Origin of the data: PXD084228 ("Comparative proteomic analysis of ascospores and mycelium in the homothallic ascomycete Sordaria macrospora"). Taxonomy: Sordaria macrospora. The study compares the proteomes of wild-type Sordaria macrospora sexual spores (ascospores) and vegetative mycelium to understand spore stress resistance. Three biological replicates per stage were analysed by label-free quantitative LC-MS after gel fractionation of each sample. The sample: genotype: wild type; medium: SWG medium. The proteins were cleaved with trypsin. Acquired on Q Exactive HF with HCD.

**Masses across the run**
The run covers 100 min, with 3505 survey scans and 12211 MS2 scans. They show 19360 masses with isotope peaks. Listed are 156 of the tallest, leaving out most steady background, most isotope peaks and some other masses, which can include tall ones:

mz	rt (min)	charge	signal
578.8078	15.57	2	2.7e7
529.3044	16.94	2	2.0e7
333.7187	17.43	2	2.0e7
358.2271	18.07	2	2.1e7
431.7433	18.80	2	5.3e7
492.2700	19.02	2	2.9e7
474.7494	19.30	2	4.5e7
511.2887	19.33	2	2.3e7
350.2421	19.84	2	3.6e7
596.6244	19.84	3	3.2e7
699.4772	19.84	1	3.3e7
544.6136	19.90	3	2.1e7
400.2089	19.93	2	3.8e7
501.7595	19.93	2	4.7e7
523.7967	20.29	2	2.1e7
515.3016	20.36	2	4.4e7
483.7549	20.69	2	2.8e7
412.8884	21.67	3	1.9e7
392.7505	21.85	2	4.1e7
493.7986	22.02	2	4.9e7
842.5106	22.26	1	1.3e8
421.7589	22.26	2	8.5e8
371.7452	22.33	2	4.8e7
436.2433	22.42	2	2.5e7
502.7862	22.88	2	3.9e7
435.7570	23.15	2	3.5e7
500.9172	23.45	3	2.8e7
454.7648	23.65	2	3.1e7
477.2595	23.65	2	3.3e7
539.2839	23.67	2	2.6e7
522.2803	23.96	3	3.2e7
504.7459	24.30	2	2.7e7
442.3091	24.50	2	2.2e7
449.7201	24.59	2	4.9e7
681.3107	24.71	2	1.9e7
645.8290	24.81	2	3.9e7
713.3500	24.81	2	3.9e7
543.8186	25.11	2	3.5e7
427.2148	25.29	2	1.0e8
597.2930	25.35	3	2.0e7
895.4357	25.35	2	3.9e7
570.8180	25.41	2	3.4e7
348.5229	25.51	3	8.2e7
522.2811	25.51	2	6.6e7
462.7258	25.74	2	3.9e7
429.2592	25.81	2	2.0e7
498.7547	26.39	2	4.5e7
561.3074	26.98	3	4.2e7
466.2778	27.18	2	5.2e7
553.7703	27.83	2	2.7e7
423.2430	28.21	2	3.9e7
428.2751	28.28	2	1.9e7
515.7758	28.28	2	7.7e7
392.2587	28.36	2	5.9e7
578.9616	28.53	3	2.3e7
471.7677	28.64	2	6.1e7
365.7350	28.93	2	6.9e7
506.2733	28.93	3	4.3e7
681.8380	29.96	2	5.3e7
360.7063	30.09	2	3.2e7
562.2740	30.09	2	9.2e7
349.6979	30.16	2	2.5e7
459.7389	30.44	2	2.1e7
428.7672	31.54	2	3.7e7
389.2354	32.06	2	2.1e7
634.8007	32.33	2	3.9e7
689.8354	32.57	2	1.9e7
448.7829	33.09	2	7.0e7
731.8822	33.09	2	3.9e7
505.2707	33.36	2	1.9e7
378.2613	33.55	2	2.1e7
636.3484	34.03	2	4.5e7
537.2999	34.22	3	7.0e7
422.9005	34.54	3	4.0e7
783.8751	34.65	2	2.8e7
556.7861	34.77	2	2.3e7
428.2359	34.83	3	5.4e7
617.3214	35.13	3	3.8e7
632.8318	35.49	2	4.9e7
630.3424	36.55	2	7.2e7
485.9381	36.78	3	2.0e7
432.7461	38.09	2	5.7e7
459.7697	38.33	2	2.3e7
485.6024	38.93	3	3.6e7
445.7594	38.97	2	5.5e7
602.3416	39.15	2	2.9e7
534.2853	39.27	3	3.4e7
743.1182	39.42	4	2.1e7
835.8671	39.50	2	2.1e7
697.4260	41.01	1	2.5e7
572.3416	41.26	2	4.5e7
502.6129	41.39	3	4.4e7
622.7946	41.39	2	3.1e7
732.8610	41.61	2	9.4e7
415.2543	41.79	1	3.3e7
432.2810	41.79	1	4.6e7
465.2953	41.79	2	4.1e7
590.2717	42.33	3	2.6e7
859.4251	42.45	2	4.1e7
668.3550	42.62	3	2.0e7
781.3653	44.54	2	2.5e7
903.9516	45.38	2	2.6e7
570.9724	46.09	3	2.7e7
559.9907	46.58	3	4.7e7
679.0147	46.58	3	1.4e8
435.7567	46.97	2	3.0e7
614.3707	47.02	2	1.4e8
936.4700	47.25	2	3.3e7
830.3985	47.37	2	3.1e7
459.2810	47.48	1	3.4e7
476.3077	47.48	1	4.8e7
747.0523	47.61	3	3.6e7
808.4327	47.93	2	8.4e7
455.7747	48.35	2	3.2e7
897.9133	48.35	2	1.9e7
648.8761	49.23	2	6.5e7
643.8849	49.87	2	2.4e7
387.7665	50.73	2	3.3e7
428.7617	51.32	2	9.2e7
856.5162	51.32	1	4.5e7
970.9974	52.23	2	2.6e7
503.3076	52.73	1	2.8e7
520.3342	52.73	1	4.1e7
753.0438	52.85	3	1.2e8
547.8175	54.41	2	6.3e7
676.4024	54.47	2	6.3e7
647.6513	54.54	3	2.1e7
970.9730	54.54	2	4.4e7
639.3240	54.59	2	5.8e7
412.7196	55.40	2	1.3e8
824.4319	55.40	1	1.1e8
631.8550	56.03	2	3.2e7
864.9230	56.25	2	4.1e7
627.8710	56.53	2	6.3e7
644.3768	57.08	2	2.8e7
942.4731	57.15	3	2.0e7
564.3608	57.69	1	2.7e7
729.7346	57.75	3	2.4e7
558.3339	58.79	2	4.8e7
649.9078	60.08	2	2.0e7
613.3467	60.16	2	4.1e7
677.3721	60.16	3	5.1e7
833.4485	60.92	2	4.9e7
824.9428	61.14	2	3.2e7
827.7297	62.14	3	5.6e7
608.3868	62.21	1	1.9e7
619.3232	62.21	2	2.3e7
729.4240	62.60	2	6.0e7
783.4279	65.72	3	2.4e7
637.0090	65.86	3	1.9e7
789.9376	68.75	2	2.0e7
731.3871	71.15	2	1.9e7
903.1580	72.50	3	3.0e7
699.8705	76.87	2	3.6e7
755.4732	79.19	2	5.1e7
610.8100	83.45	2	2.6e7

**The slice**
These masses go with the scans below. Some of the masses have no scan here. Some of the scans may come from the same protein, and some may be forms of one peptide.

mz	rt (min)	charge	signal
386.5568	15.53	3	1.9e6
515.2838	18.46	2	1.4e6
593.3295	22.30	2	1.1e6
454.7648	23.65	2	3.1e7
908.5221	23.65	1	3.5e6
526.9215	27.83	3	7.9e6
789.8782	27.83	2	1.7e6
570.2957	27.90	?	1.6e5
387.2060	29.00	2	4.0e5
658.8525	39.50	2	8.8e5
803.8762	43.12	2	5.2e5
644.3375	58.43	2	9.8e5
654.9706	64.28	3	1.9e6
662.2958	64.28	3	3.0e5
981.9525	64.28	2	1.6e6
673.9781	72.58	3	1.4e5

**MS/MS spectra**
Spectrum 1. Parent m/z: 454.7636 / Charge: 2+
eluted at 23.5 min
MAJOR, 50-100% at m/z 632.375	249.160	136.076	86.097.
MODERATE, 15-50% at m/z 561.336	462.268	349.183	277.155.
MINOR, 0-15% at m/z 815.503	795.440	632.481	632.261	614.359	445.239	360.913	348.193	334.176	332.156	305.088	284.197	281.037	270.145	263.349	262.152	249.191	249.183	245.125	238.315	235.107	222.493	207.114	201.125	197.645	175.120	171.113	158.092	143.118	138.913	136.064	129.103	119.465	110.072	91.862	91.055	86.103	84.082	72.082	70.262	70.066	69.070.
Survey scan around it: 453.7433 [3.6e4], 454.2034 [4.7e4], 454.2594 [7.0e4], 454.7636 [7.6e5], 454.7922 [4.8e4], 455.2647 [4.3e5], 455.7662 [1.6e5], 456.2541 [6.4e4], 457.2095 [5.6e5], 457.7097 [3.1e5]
First choice: LYAVISSR
Certainty: 0.99
Also possible: none close
Protein: 40S ribosomal protein S8 (SMACR_06264, A0A8S8ZEW7)
Assignments: 175.120 [y1] | 262.152 [y2] | 349.183 [y3] | 462.268 [y4] | 561.336 [y5] | 632.375 [y6] | 795.440 [y7] | 277.155 [b2] | 348.193 [b3] | 158.092 [y1-NH3] | 245.125 [y2-NH3] | 332.156 [y3-NH3] | 445.239 [y4-NH3] | 614.359 [y6-H2O] | 249.160 [a2] | 143.118 [int. AV-CO] | 171.113 [int. AV] | 201.125 [int. IS] | 207.114 [int. YA-CO] | 235.107 [int. YA] | 284.197 [int. AVI] | 334.176 [int. YAV] | 72.082 [V immonium] | 86.097 [L/I immonium] | 136.076 [Y immonium]

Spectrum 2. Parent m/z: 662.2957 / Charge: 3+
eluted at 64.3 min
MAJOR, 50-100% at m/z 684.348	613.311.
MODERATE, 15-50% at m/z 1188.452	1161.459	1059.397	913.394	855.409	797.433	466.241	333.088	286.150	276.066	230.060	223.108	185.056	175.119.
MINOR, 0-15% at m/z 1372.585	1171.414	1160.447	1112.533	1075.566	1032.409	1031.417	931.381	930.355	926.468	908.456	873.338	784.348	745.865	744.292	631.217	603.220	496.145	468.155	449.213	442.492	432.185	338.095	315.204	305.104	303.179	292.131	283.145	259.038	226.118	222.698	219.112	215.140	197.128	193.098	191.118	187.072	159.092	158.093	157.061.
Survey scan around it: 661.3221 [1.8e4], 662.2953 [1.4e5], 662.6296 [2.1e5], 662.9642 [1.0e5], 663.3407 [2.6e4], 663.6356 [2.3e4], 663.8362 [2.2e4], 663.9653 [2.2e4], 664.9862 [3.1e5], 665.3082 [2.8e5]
First choice: unassigned

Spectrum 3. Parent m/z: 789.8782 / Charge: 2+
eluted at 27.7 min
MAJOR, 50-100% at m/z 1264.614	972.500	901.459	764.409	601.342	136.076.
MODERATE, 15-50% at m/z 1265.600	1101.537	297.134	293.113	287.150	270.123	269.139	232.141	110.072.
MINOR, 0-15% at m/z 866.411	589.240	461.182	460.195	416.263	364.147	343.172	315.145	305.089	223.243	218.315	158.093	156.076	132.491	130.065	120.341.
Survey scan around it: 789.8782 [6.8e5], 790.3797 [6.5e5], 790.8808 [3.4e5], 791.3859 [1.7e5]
First choice: QWYEAHYGQALGR
Certainty: 0.99
Also possible: none close
Protein: 40S ribosomal protein S8 (SMACR_06264, A0A8S8ZEW7)
Assignments: 232.141 [y2] | 416.263 [y4] | 601.342 [y6] | 764.409 [y7] | 901.459 [y8] | 972.500 [y9] | 1101.537 [y10] | 1264.614 [y11] | 315.145 [b2] | 158.093 [y1-NH3] | 297.134 [b2-H2O] | 460.195 [b3-H2O] | 461.182 [b3-NH3] | 589.240 [b4-H2O] | 287.150 [a2] | 293.113 [int. YE] | 110.072 [H immonium] | 136.076 [Y immonium]

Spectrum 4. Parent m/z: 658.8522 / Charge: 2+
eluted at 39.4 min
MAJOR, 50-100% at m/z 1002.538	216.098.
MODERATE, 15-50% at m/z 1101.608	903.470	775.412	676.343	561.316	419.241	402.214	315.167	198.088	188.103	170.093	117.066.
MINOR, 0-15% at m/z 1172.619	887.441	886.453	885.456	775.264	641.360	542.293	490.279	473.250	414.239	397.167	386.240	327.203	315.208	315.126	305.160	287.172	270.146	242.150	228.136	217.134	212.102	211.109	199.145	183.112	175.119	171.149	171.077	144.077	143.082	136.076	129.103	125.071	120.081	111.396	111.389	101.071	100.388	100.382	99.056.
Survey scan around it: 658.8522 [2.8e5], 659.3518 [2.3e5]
First choice: [Carbamidomethyl]-SAVVQVDAAPFR
Certainty: 0.75
Also possible: none close
Protein: 40S ribosomal protein S8 (SMACR_06264, A0A8S8ZEW7), if the peptide is right
Assignments: 175.119 [y1] | 419.241 [y3] | 490.279 [y4] | 561.316 [y5] | 676.343 [y6] | 775.412 [y7] | 903.470 [y8] | 1002.538 [y9] | 1101.608 [y10] | 216.098 [b2] | 315.167 [b3] | 414.239 [b4] | 542.293 [b5] | 641.360 [b6] | 305.160 [y2-NH3] | 402.214 [y3-NH3] | 473.250 [y4-NH3] | 885.456 [y8-H2O] | 198.088 [b2-H2O] | 117.066 [a1] | 188.103 [a2] | 287.172 [a3] | 386.240 [a4] | 143.082 [int. AA] | 171.149 [int. VV-CO] | 199.145 [int. VV] | 228.136 [int. VQ] | 327.203 [int. VVQ] | 101.071 [Q immonium] | 120.081 [F immonium]

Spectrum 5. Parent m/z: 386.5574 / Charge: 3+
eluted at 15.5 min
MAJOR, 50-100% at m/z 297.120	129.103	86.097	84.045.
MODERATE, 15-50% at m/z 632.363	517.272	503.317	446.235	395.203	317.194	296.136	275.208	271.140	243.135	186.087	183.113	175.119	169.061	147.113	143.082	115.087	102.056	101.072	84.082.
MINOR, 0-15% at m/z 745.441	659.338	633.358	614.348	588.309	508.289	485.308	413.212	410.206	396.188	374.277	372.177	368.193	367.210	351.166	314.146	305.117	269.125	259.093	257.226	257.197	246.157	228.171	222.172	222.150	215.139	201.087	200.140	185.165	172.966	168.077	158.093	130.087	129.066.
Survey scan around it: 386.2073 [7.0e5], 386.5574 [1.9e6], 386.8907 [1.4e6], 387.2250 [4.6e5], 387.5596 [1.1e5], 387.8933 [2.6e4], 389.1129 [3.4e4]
First choice: QGQVLEEVKK
Certainty: 0.99
Also possible: none close
Protein: 40S ribosomal protein S8 (SMACR_06264, A0A8S8ZEW7)
Assignments: 147.113 [y1] | 275.208 [y2] | 374.277 [y3] | 503.317 [y4] | 632.363 [y5] | 745.441 [y6] | 186.087 [b2] | 314.146 [b3] | 413.212 [b4] | 129.103 [y1-H2O] | 130.087 [y1-NH3] | 257.197 [y2-H2O] | 485.308 [y4-H2O] | 614.348 [y5-H2O] | 168.077 [b2-H2O] | 169.061 [b2-NH3] | 296.136 [b3-H2O] | 297.120 [b3-NH3] | 395.203 [b4-H2O] | 396.188 [b4-NH3] | 508.289 [b5-H2O] | 101.072 [a1] | 158.093 [a2] | 215.139 [int. LE-CO] | 228.171 [int. VK] | 243.135 [int. LE] | 259.093 [int. EE] | 372.177 [int. LEE] | 84.045 [E-H2O immonium] | 84.082 [K-NH3 immonium] | 86.097 [L/I immonium] | 102.056 [E immonium]
Likely co-fragmented peptide: AAQVQAAAEAAR (3+), giving 143.082 [b2] | 175.119 [y1] | 246.157 [y2] | 271.140 [b3] | 317.194 [y3] | 446.235 [y4] | 517.272 [y5] | 588.309 [y6]

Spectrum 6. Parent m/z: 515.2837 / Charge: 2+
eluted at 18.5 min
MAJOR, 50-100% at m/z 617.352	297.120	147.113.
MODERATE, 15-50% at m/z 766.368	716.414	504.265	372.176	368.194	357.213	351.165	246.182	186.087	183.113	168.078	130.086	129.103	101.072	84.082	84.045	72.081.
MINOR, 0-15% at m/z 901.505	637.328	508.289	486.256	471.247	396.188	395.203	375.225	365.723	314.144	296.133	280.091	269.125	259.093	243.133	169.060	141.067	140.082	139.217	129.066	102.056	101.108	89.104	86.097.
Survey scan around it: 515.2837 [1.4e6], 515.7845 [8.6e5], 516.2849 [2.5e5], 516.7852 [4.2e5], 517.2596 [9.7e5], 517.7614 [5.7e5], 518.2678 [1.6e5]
Relative to scan 5, the neutral mass is about 128.10 Da lighter. The peaks in common include that scan's b2, b3 and y1. Moved by the same mass: that scan's y3 to 246.182 (y2 here), y4 to 375.225 (y3 here), y5 to 504.265 (y4 here), y6 to 617.352 (y5 here).
First choice: QGQVLEEVK
Certainty: 0.99
Also possible: none close
Protein: 40S ribosomal protein S8 (SMACR_06264, A0A8S8ZEW7)
Assignments: 147.113 [y1] | 246.182 [y2] | 375.225 [y3] | 504.265 [y4] | 617.352 [y5] | 716.414 [y6] | 901.505 [y8] | 186.087 [b2] | 314.144 [b3] | 129.103 [y1-H2O] | 130.086 [y1-NH3] | 357.213 [y3-H2O] | 486.256 [y4-H2O] | 168.078 [b2-H2O] | 169.060 [b2-NH3] | 296.133 [b3-H2O] | 297.120 [b3-NH3] | 395.203 [b4-H2O] | 396.188 [b4-NH3] | 508.289 [b5-H2O] | 637.328 [b6-H2O] | 766.368 [b7-H2O] | 101.072 [a1] | 243.133 [int. LE] | 259.093 [int. EE] | 372.176 [int. LEE] | 471.247 [int. VLEE] | 72.081 [V immonium] | 84.045 [E-H2O immonium] | 84.082 [K-NH3 immonium] | 86.097 [L/I immonium] | 101.108 [K immonium] | 102.056 [E immonium]

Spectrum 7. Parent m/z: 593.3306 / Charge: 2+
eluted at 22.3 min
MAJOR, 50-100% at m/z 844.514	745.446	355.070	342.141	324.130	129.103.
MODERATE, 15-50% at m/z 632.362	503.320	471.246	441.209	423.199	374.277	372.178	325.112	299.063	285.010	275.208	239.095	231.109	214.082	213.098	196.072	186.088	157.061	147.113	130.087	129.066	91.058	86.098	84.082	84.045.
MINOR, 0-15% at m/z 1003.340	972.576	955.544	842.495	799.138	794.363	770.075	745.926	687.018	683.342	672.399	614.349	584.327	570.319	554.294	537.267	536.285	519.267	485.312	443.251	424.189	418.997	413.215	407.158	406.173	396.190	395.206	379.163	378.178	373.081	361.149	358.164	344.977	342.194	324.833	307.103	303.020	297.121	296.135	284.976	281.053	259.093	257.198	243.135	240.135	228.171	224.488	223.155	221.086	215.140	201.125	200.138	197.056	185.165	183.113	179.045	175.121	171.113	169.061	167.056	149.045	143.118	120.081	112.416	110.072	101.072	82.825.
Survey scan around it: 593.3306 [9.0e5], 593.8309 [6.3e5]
First choice: [Formyl]-QGQVLEEVKK
Certainty: 0.45
Also possible: none close
Protein: 40S ribosomal protein S8 (SMACR_06264, A0A8S8ZEW7), if the peptide is right
Assignments: 147.113 [y1] | 275.208 [y2] | 374.277 [y3] | 503.320 [y4] | 632.362 [y5] | 745.446 [y6] | 844.514 [y7] | 972.576 [y8] | 157.061 [b1] | 214.082 [b2] | 342.141 [b3] | 441.209 [b4] | 554.294 [b5] | 683.342 [b6] | 129.103 [y1-H2O] | 130.087 [y1-NH3] | 257.198 [y2-H2O] | 485.312 [y4-H2O] | 614.349 [y5-H2O] | 955.544 [y8-NH3] | 196.072 [b2-H2O] | 197.056 [b2-NH3] | 324.130 [b3-H2O] | 325.112 [b3-NH3] | 423.199 [b4-H2O] | 536.285 [b5-H2O] | 537.267 [b5-NH3] | 794.363 [b7-H2O] | 129.066 [a1] | 186.088 [a2] | 413.215 [a4] | 584.327 [precursor-H2O^2] | 215.140 [int. LE-CO] | 228.171 [int. VK] | 243.135 [int. LE] | 259.093 [int. EE] | 358.164 [int. EEV] | 372.178 [int. LEE] | 471.246 [int. VLEE] | 84.045 [E-H2O immonium] | 84.082 [K-NH3 immonium] | 86.098 [L/I immonium] | 101.072 [Q immonium]

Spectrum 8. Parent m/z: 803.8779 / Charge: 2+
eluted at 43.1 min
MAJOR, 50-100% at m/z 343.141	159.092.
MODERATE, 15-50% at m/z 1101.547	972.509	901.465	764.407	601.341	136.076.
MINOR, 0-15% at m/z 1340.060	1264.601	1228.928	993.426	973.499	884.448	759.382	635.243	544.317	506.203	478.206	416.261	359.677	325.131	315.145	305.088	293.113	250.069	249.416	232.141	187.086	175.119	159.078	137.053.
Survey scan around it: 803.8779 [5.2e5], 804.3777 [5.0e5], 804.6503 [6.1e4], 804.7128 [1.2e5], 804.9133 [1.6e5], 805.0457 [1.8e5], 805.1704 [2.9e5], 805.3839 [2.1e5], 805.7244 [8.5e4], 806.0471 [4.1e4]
Compared with scan 3, the neutral mass is about 28.00 Da heavier. The peaks in common include that scan's y2, y4, y6, y7, y8, y9, y10 and y11. Shifted by that mass: scan 3's b2 to 343.141.
First choice: [Formyl]-QWYEAHYGQALGR
Certainty: 0.90
Also possible: none close
Protein: 40S ribosomal protein S8 (SMACR_06264, A0A8S8ZEW7)
Assignments: 175.119 [y1] | 232.141 [y2] | 416.261 [y4] | 544.317 [y5] | 601.341 [y6] | 764.407 [y7] | 901.465 [y8] | 972.509 [y9] | 1101.547 [y10] | 1264.601 [y11] | 343.141 [b2] | 506.203 [b3] | 635.243 [b4] | 884.448 [y8-NH3] | 325.131 [b2-H2O] | 315.145 [a2] | 478.206 [a3] | 293.113 [int. YE] | 136.076 [Y immonium] | 159.092 [W immonium]

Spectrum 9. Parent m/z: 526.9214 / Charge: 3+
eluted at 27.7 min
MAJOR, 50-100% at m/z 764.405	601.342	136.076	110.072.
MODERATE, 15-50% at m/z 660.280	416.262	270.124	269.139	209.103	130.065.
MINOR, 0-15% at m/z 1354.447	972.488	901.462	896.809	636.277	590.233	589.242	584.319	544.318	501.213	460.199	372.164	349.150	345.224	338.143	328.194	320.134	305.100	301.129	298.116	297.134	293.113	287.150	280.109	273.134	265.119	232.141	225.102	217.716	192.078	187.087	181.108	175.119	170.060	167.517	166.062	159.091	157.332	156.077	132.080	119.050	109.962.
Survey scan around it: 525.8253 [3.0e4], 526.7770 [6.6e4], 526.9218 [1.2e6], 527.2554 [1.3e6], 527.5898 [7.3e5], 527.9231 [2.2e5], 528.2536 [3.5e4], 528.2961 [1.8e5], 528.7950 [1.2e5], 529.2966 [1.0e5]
The same neutral mass as scan 3, at another charge and at about the same time. Shared peaks include that scan's y2, y4, y6, y7 and y8.
First choice: QWYEAHYGQALGR
Certainty: 0.99
Also possible: none close
Protein: 40S ribosomal protein S8 (SMACR_06264, A0A8S8ZEW7)
Assignments: 175.119 [y1] | 232.141 [y2] | 345.224 [y3] | 416.262 [y4] | 544.318 [y5] | 601.342 [y6] | 764.405 [y7] | 901.462 [y8] | 328.194 [y3-NH3] | 584.319 [y6-NH3] | 297.134 [b2-H2O] | 298.116 [b2-NH3] | 460.199 [b3-H2O] | 589.242 [b4-H2O] | 660.280 [b5-H2O] | 287.150 [a2] | 181.108 [int. AH-CO] | 209.103 [int. AH] | 265.119 [int. YE-CO] | 273.134 [int. HY-CO] | 293.113 [int. YE] | 301.129 [int. HY] | 320.134 [int. EAH-H2O] | 338.143 [int. EAH] | 349.150 [int. YGQ] | 372.164 [int. AHY] | 501.213 [int. YEAH] | 110.072 [H immonium] | 136.076 [Y immonium] | 159.091 [W immonium]

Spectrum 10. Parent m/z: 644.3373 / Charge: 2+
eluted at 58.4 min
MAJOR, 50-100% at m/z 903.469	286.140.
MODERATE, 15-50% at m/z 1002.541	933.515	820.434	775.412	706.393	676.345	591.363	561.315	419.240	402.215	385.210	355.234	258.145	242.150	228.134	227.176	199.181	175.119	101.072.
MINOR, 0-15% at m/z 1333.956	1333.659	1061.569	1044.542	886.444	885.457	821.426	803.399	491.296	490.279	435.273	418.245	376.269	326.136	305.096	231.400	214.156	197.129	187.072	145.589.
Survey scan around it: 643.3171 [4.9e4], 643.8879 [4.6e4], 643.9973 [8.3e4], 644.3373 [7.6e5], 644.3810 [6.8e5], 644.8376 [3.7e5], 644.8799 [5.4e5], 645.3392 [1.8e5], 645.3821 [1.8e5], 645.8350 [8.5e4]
First choice: [Formyl]-SAVVQVDAAPFR
Certainty: 0.75
Also possible: S[Formyl]AVVQVDAAPFR (confidence 0.10)
The site of the modification is ambiguous.
Protein: 40S ribosomal protein S8 (SMACR_06264, A0A8S8ZEW7)
Assignments, assuming the first: 175.119 [y1] | 419.240 [y3] | 490.279 [y4] | 561.315 [y5] | 676.345 [y6] | 775.412 [y7] | 903.469 [y8] | 1002.541 [y9] | 187.072 [b2] | 286.140 [b3] | 385.210 [b4] | 402.215 [y3-NH3] | 885.457 [y8-H2O] | 886.444 [y8-NH3] | 258.145 [a3] | 228.134 [int. VQ] | 101.072 [Q immonium]

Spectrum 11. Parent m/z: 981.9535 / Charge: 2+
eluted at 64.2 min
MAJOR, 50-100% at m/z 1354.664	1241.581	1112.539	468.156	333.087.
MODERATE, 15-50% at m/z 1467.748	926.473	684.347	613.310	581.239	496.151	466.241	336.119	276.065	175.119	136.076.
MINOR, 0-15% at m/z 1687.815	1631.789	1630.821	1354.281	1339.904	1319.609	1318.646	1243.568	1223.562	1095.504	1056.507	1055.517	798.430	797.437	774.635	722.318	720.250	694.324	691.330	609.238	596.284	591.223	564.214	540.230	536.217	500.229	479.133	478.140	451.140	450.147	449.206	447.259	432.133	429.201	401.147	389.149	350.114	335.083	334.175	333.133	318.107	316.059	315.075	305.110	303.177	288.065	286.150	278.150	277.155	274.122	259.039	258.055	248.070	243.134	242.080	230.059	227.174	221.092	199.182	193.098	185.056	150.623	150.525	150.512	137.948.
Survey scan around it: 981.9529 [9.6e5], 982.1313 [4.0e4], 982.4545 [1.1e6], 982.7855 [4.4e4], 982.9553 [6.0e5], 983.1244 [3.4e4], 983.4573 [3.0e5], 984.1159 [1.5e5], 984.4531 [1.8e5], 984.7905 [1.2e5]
First choice: C[Carbamidomethyl]DGYILEGEELAFYQR
Certainty: 0.99
Also possible: none close
Protein: 40S ribosomal protein S8 (SMACR_06264, A0A8S8ZEW7)
Assignments: 175.119 [y1] | 303.177 [y2] | 466.241 [y3] | 613.310 [y4] | 684.347 [y5] | 797.437 [y6] | 926.473 [y7] | 1055.517 [y8] | 1112.539 [y9] | 1241.581 [y10] | 1354.664 [y11] | 1467.748 [y12] | 1630.821 [y13] | 276.065 [b2] | 333.087 [b3] | 496.151 [b4] | 609.238 [b5] | 722.318 [b6] | 286.150 [y2-NH3] | 596.284 [y4-NH3] | 1095.504 [y9-NH3] | 1223.562 [y10-H2O] | 258.055 [b2-H2O] | 315.075 [b3-H2O] | 478.140 [b4-H2O] | 591.223 [b5-H2O] | 248.070 [a2] | 468.156 [a4] | 581.239 [a5] | 694.324 [a6] | 193.098 [int. GY-CO] | 199.182 [int. IL-CO] | 221.092 [int. GY] | 227.174 [int. IL] | 243.134 [int. LE] | 277.155 [int. YI] | 334.175 [int. GYI] | 336.119 [int. DGY] | 429.201 [int. LEGE] | 447.259 [int. GYIL] | 449.206 [int. DGYI] | 136.076 [Y immonium]

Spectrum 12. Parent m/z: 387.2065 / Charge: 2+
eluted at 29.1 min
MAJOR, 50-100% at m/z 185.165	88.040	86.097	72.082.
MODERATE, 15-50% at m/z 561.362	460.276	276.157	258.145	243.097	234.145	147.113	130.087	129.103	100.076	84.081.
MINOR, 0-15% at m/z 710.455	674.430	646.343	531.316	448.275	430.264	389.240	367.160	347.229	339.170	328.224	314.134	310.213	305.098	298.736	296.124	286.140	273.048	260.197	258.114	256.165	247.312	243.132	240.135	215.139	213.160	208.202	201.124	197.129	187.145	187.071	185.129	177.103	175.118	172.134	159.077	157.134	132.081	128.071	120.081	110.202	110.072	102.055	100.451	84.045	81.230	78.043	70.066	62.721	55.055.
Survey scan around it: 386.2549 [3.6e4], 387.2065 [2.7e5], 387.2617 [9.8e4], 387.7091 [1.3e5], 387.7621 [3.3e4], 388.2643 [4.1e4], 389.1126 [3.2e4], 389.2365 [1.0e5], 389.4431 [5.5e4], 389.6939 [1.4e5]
First choice: [Formyl]-VDAALEK
Certainty: 0.90
Also possible: none close
Protein: 40S ribosomal protein S8 (SMACR_06264, A0A8S8ZEW7)
Assignments: 147.113 [y1] | 276.157 [y2] | 389.240 [y3] | 460.276 [y4] | 531.316 [y5] | 646.343 [y6] | 128.071 [b1] | 243.097 [b2] | 314.134 [b3] | 129.103 [y1-H2O] | 130.087 [y1-NH3] | 258.145 [y2-H2O] | 296.124 [b3-H2O] | 367.160 [b4-H2O] | 100.076 [a1] | 286.140 [a3] | 157.134 [int. AL-CO] | 159.077 [int. DA-CO] | 185.129 [int. AL] | 187.071 [int. DA] | 215.139 [int. LE-CO] | 243.132 [int. LE] | 256.165 [int. AAL] | 72.082 [V immonium] | 84.045 [E-H2O immonium] | 84.081 [K-NH3 immonium] | 86.097 [L/I immonium] | 88.040 [D immonium] | 102.055 [E immonium]

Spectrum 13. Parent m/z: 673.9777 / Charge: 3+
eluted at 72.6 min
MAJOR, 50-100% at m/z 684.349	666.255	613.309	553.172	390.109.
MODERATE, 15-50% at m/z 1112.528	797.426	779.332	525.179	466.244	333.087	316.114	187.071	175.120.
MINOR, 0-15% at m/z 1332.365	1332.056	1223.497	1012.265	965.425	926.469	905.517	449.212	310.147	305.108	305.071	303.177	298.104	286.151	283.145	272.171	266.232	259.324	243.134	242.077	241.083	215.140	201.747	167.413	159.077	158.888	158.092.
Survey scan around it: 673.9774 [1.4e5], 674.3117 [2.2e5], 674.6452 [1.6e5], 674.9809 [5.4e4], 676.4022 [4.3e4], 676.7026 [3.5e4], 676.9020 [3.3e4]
Compared with scan 11, the neutral mass is about 57.02 Da heavier. The peaks in common include scan 11's y1, y2, y3, y4, y5, y6, y7 and y9. Moved by the same mass: that scan's b2 to 333.087, b3 to 390.109, b4 to 553.172, b5 to 666.255, b6 to 779.332.
First choice: [Carbamidomethyl]-C[Carbamidomethyl]DGYILEGEELAFYQR
Certainty: 0.65
Also possible: C[Carbamidomethyl]D[Carbamidomethyl]GYILEGEELAFYQR (confidence 0.10)
The site of the modification is ambiguous.
Protein: 40S ribosomal protein S8 (SMACR_06264, A0A8S8ZEW7), if the peptide is right
Assignments, assuming the first: 175.120 [y1] | 303.177 [y2] | 466.244 [y3] | 613.309 [y4] | 684.349 [y5] | 797.426 [y6] | 926.469 [y7] | 1112.528 [y9] | 333.087 [b2] | 390.109 [b3] | 553.172 [b4] | 666.255 [b5] | 779.332 [b6] | 1223.497 [b10] | 158.092 [y1-NH3] | 286.151 [y2-NH3] | 449.212 [y3-NH3] | 525.179 [a4] | 159.077 [int. EG-CO] | 187.071 [int. EG] | 215.140 [int. LE-CO] | 243.134 [int. LE] | 298.104 [int. EGE-H2O] | 316.114 [int. EGE]

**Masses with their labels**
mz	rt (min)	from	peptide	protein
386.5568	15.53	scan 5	QGQVLEEVKK	40S ribosomal protein S8 (A0A8S8ZEW7)
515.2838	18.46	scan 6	QGQVLEEVK	40S ribosomal protein S8 (A0A8S8ZEW7)
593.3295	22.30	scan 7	[Formyl]-QGQVLEEVKK (only a guess)	40S ribosomal protein S8 (A0A8S8ZEW7), if the peptide is right
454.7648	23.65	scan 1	LYAVISSR	40S ribosomal protein S8 (A0A8S8ZEW7)
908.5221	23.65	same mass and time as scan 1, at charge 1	LYAVISSR	40S ribosomal protein S8 (A0A8S8ZEW7)
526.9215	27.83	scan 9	QWYEAHYGQALGR	40S ribosomal protein S8 (A0A8S8ZEW7)
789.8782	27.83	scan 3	QWYEAHYGQALGR	40S ribosomal protein S8 (A0A8S8ZEW7)
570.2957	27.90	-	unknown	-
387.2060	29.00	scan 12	[Formyl]-VDAALEK	40S ribosomal protein S8 (A0A8S8ZEW7)
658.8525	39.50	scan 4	[Carbamidomethyl]-SAVVQVDAAPFR (uncertain)	40S ribosomal protein S8 (A0A8S8ZEW7), if the peptide is right
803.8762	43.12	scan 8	[Formyl]-QWYEAHYGQALGR	40S ribosomal protein S8 (A0A8S8ZEW7)
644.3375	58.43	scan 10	[Formyl]-SAVVQVDAAPFR (site uncertain)	40S ribosomal protein S8 (A0A8S8ZEW7)
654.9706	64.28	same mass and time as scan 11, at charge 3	C[Carbamidomethyl]DGYILEGEELAFYQR	40S ribosomal protein S8 (A0A8S8ZEW7)
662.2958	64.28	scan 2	unknown	-
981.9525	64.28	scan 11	C[Carbamidomethyl]DGYILEGEELAFYQR	40S ribosomal protein S8 (A0A8S8ZEW7)
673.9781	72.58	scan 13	[Carbamidomethyl]-C[Carbamidomethyl]DGYILEGEELAFYQR (uncertain)	40S ribosomal protein S8 (A0A8S8ZEW7), if the peptide is right

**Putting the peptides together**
- Scans 1, 3, 5, 6, 8, 9, 10, 11 and 12: 7 peptides of 40S ribosomal protein S8 (SMACR_06264, A0A8S8ZEW7). These scans cover residues 99-123, 129-138, 156-162, 169-176 and 183-198 of its 202 residues. Scans 4, 7 and 13 may belong here too.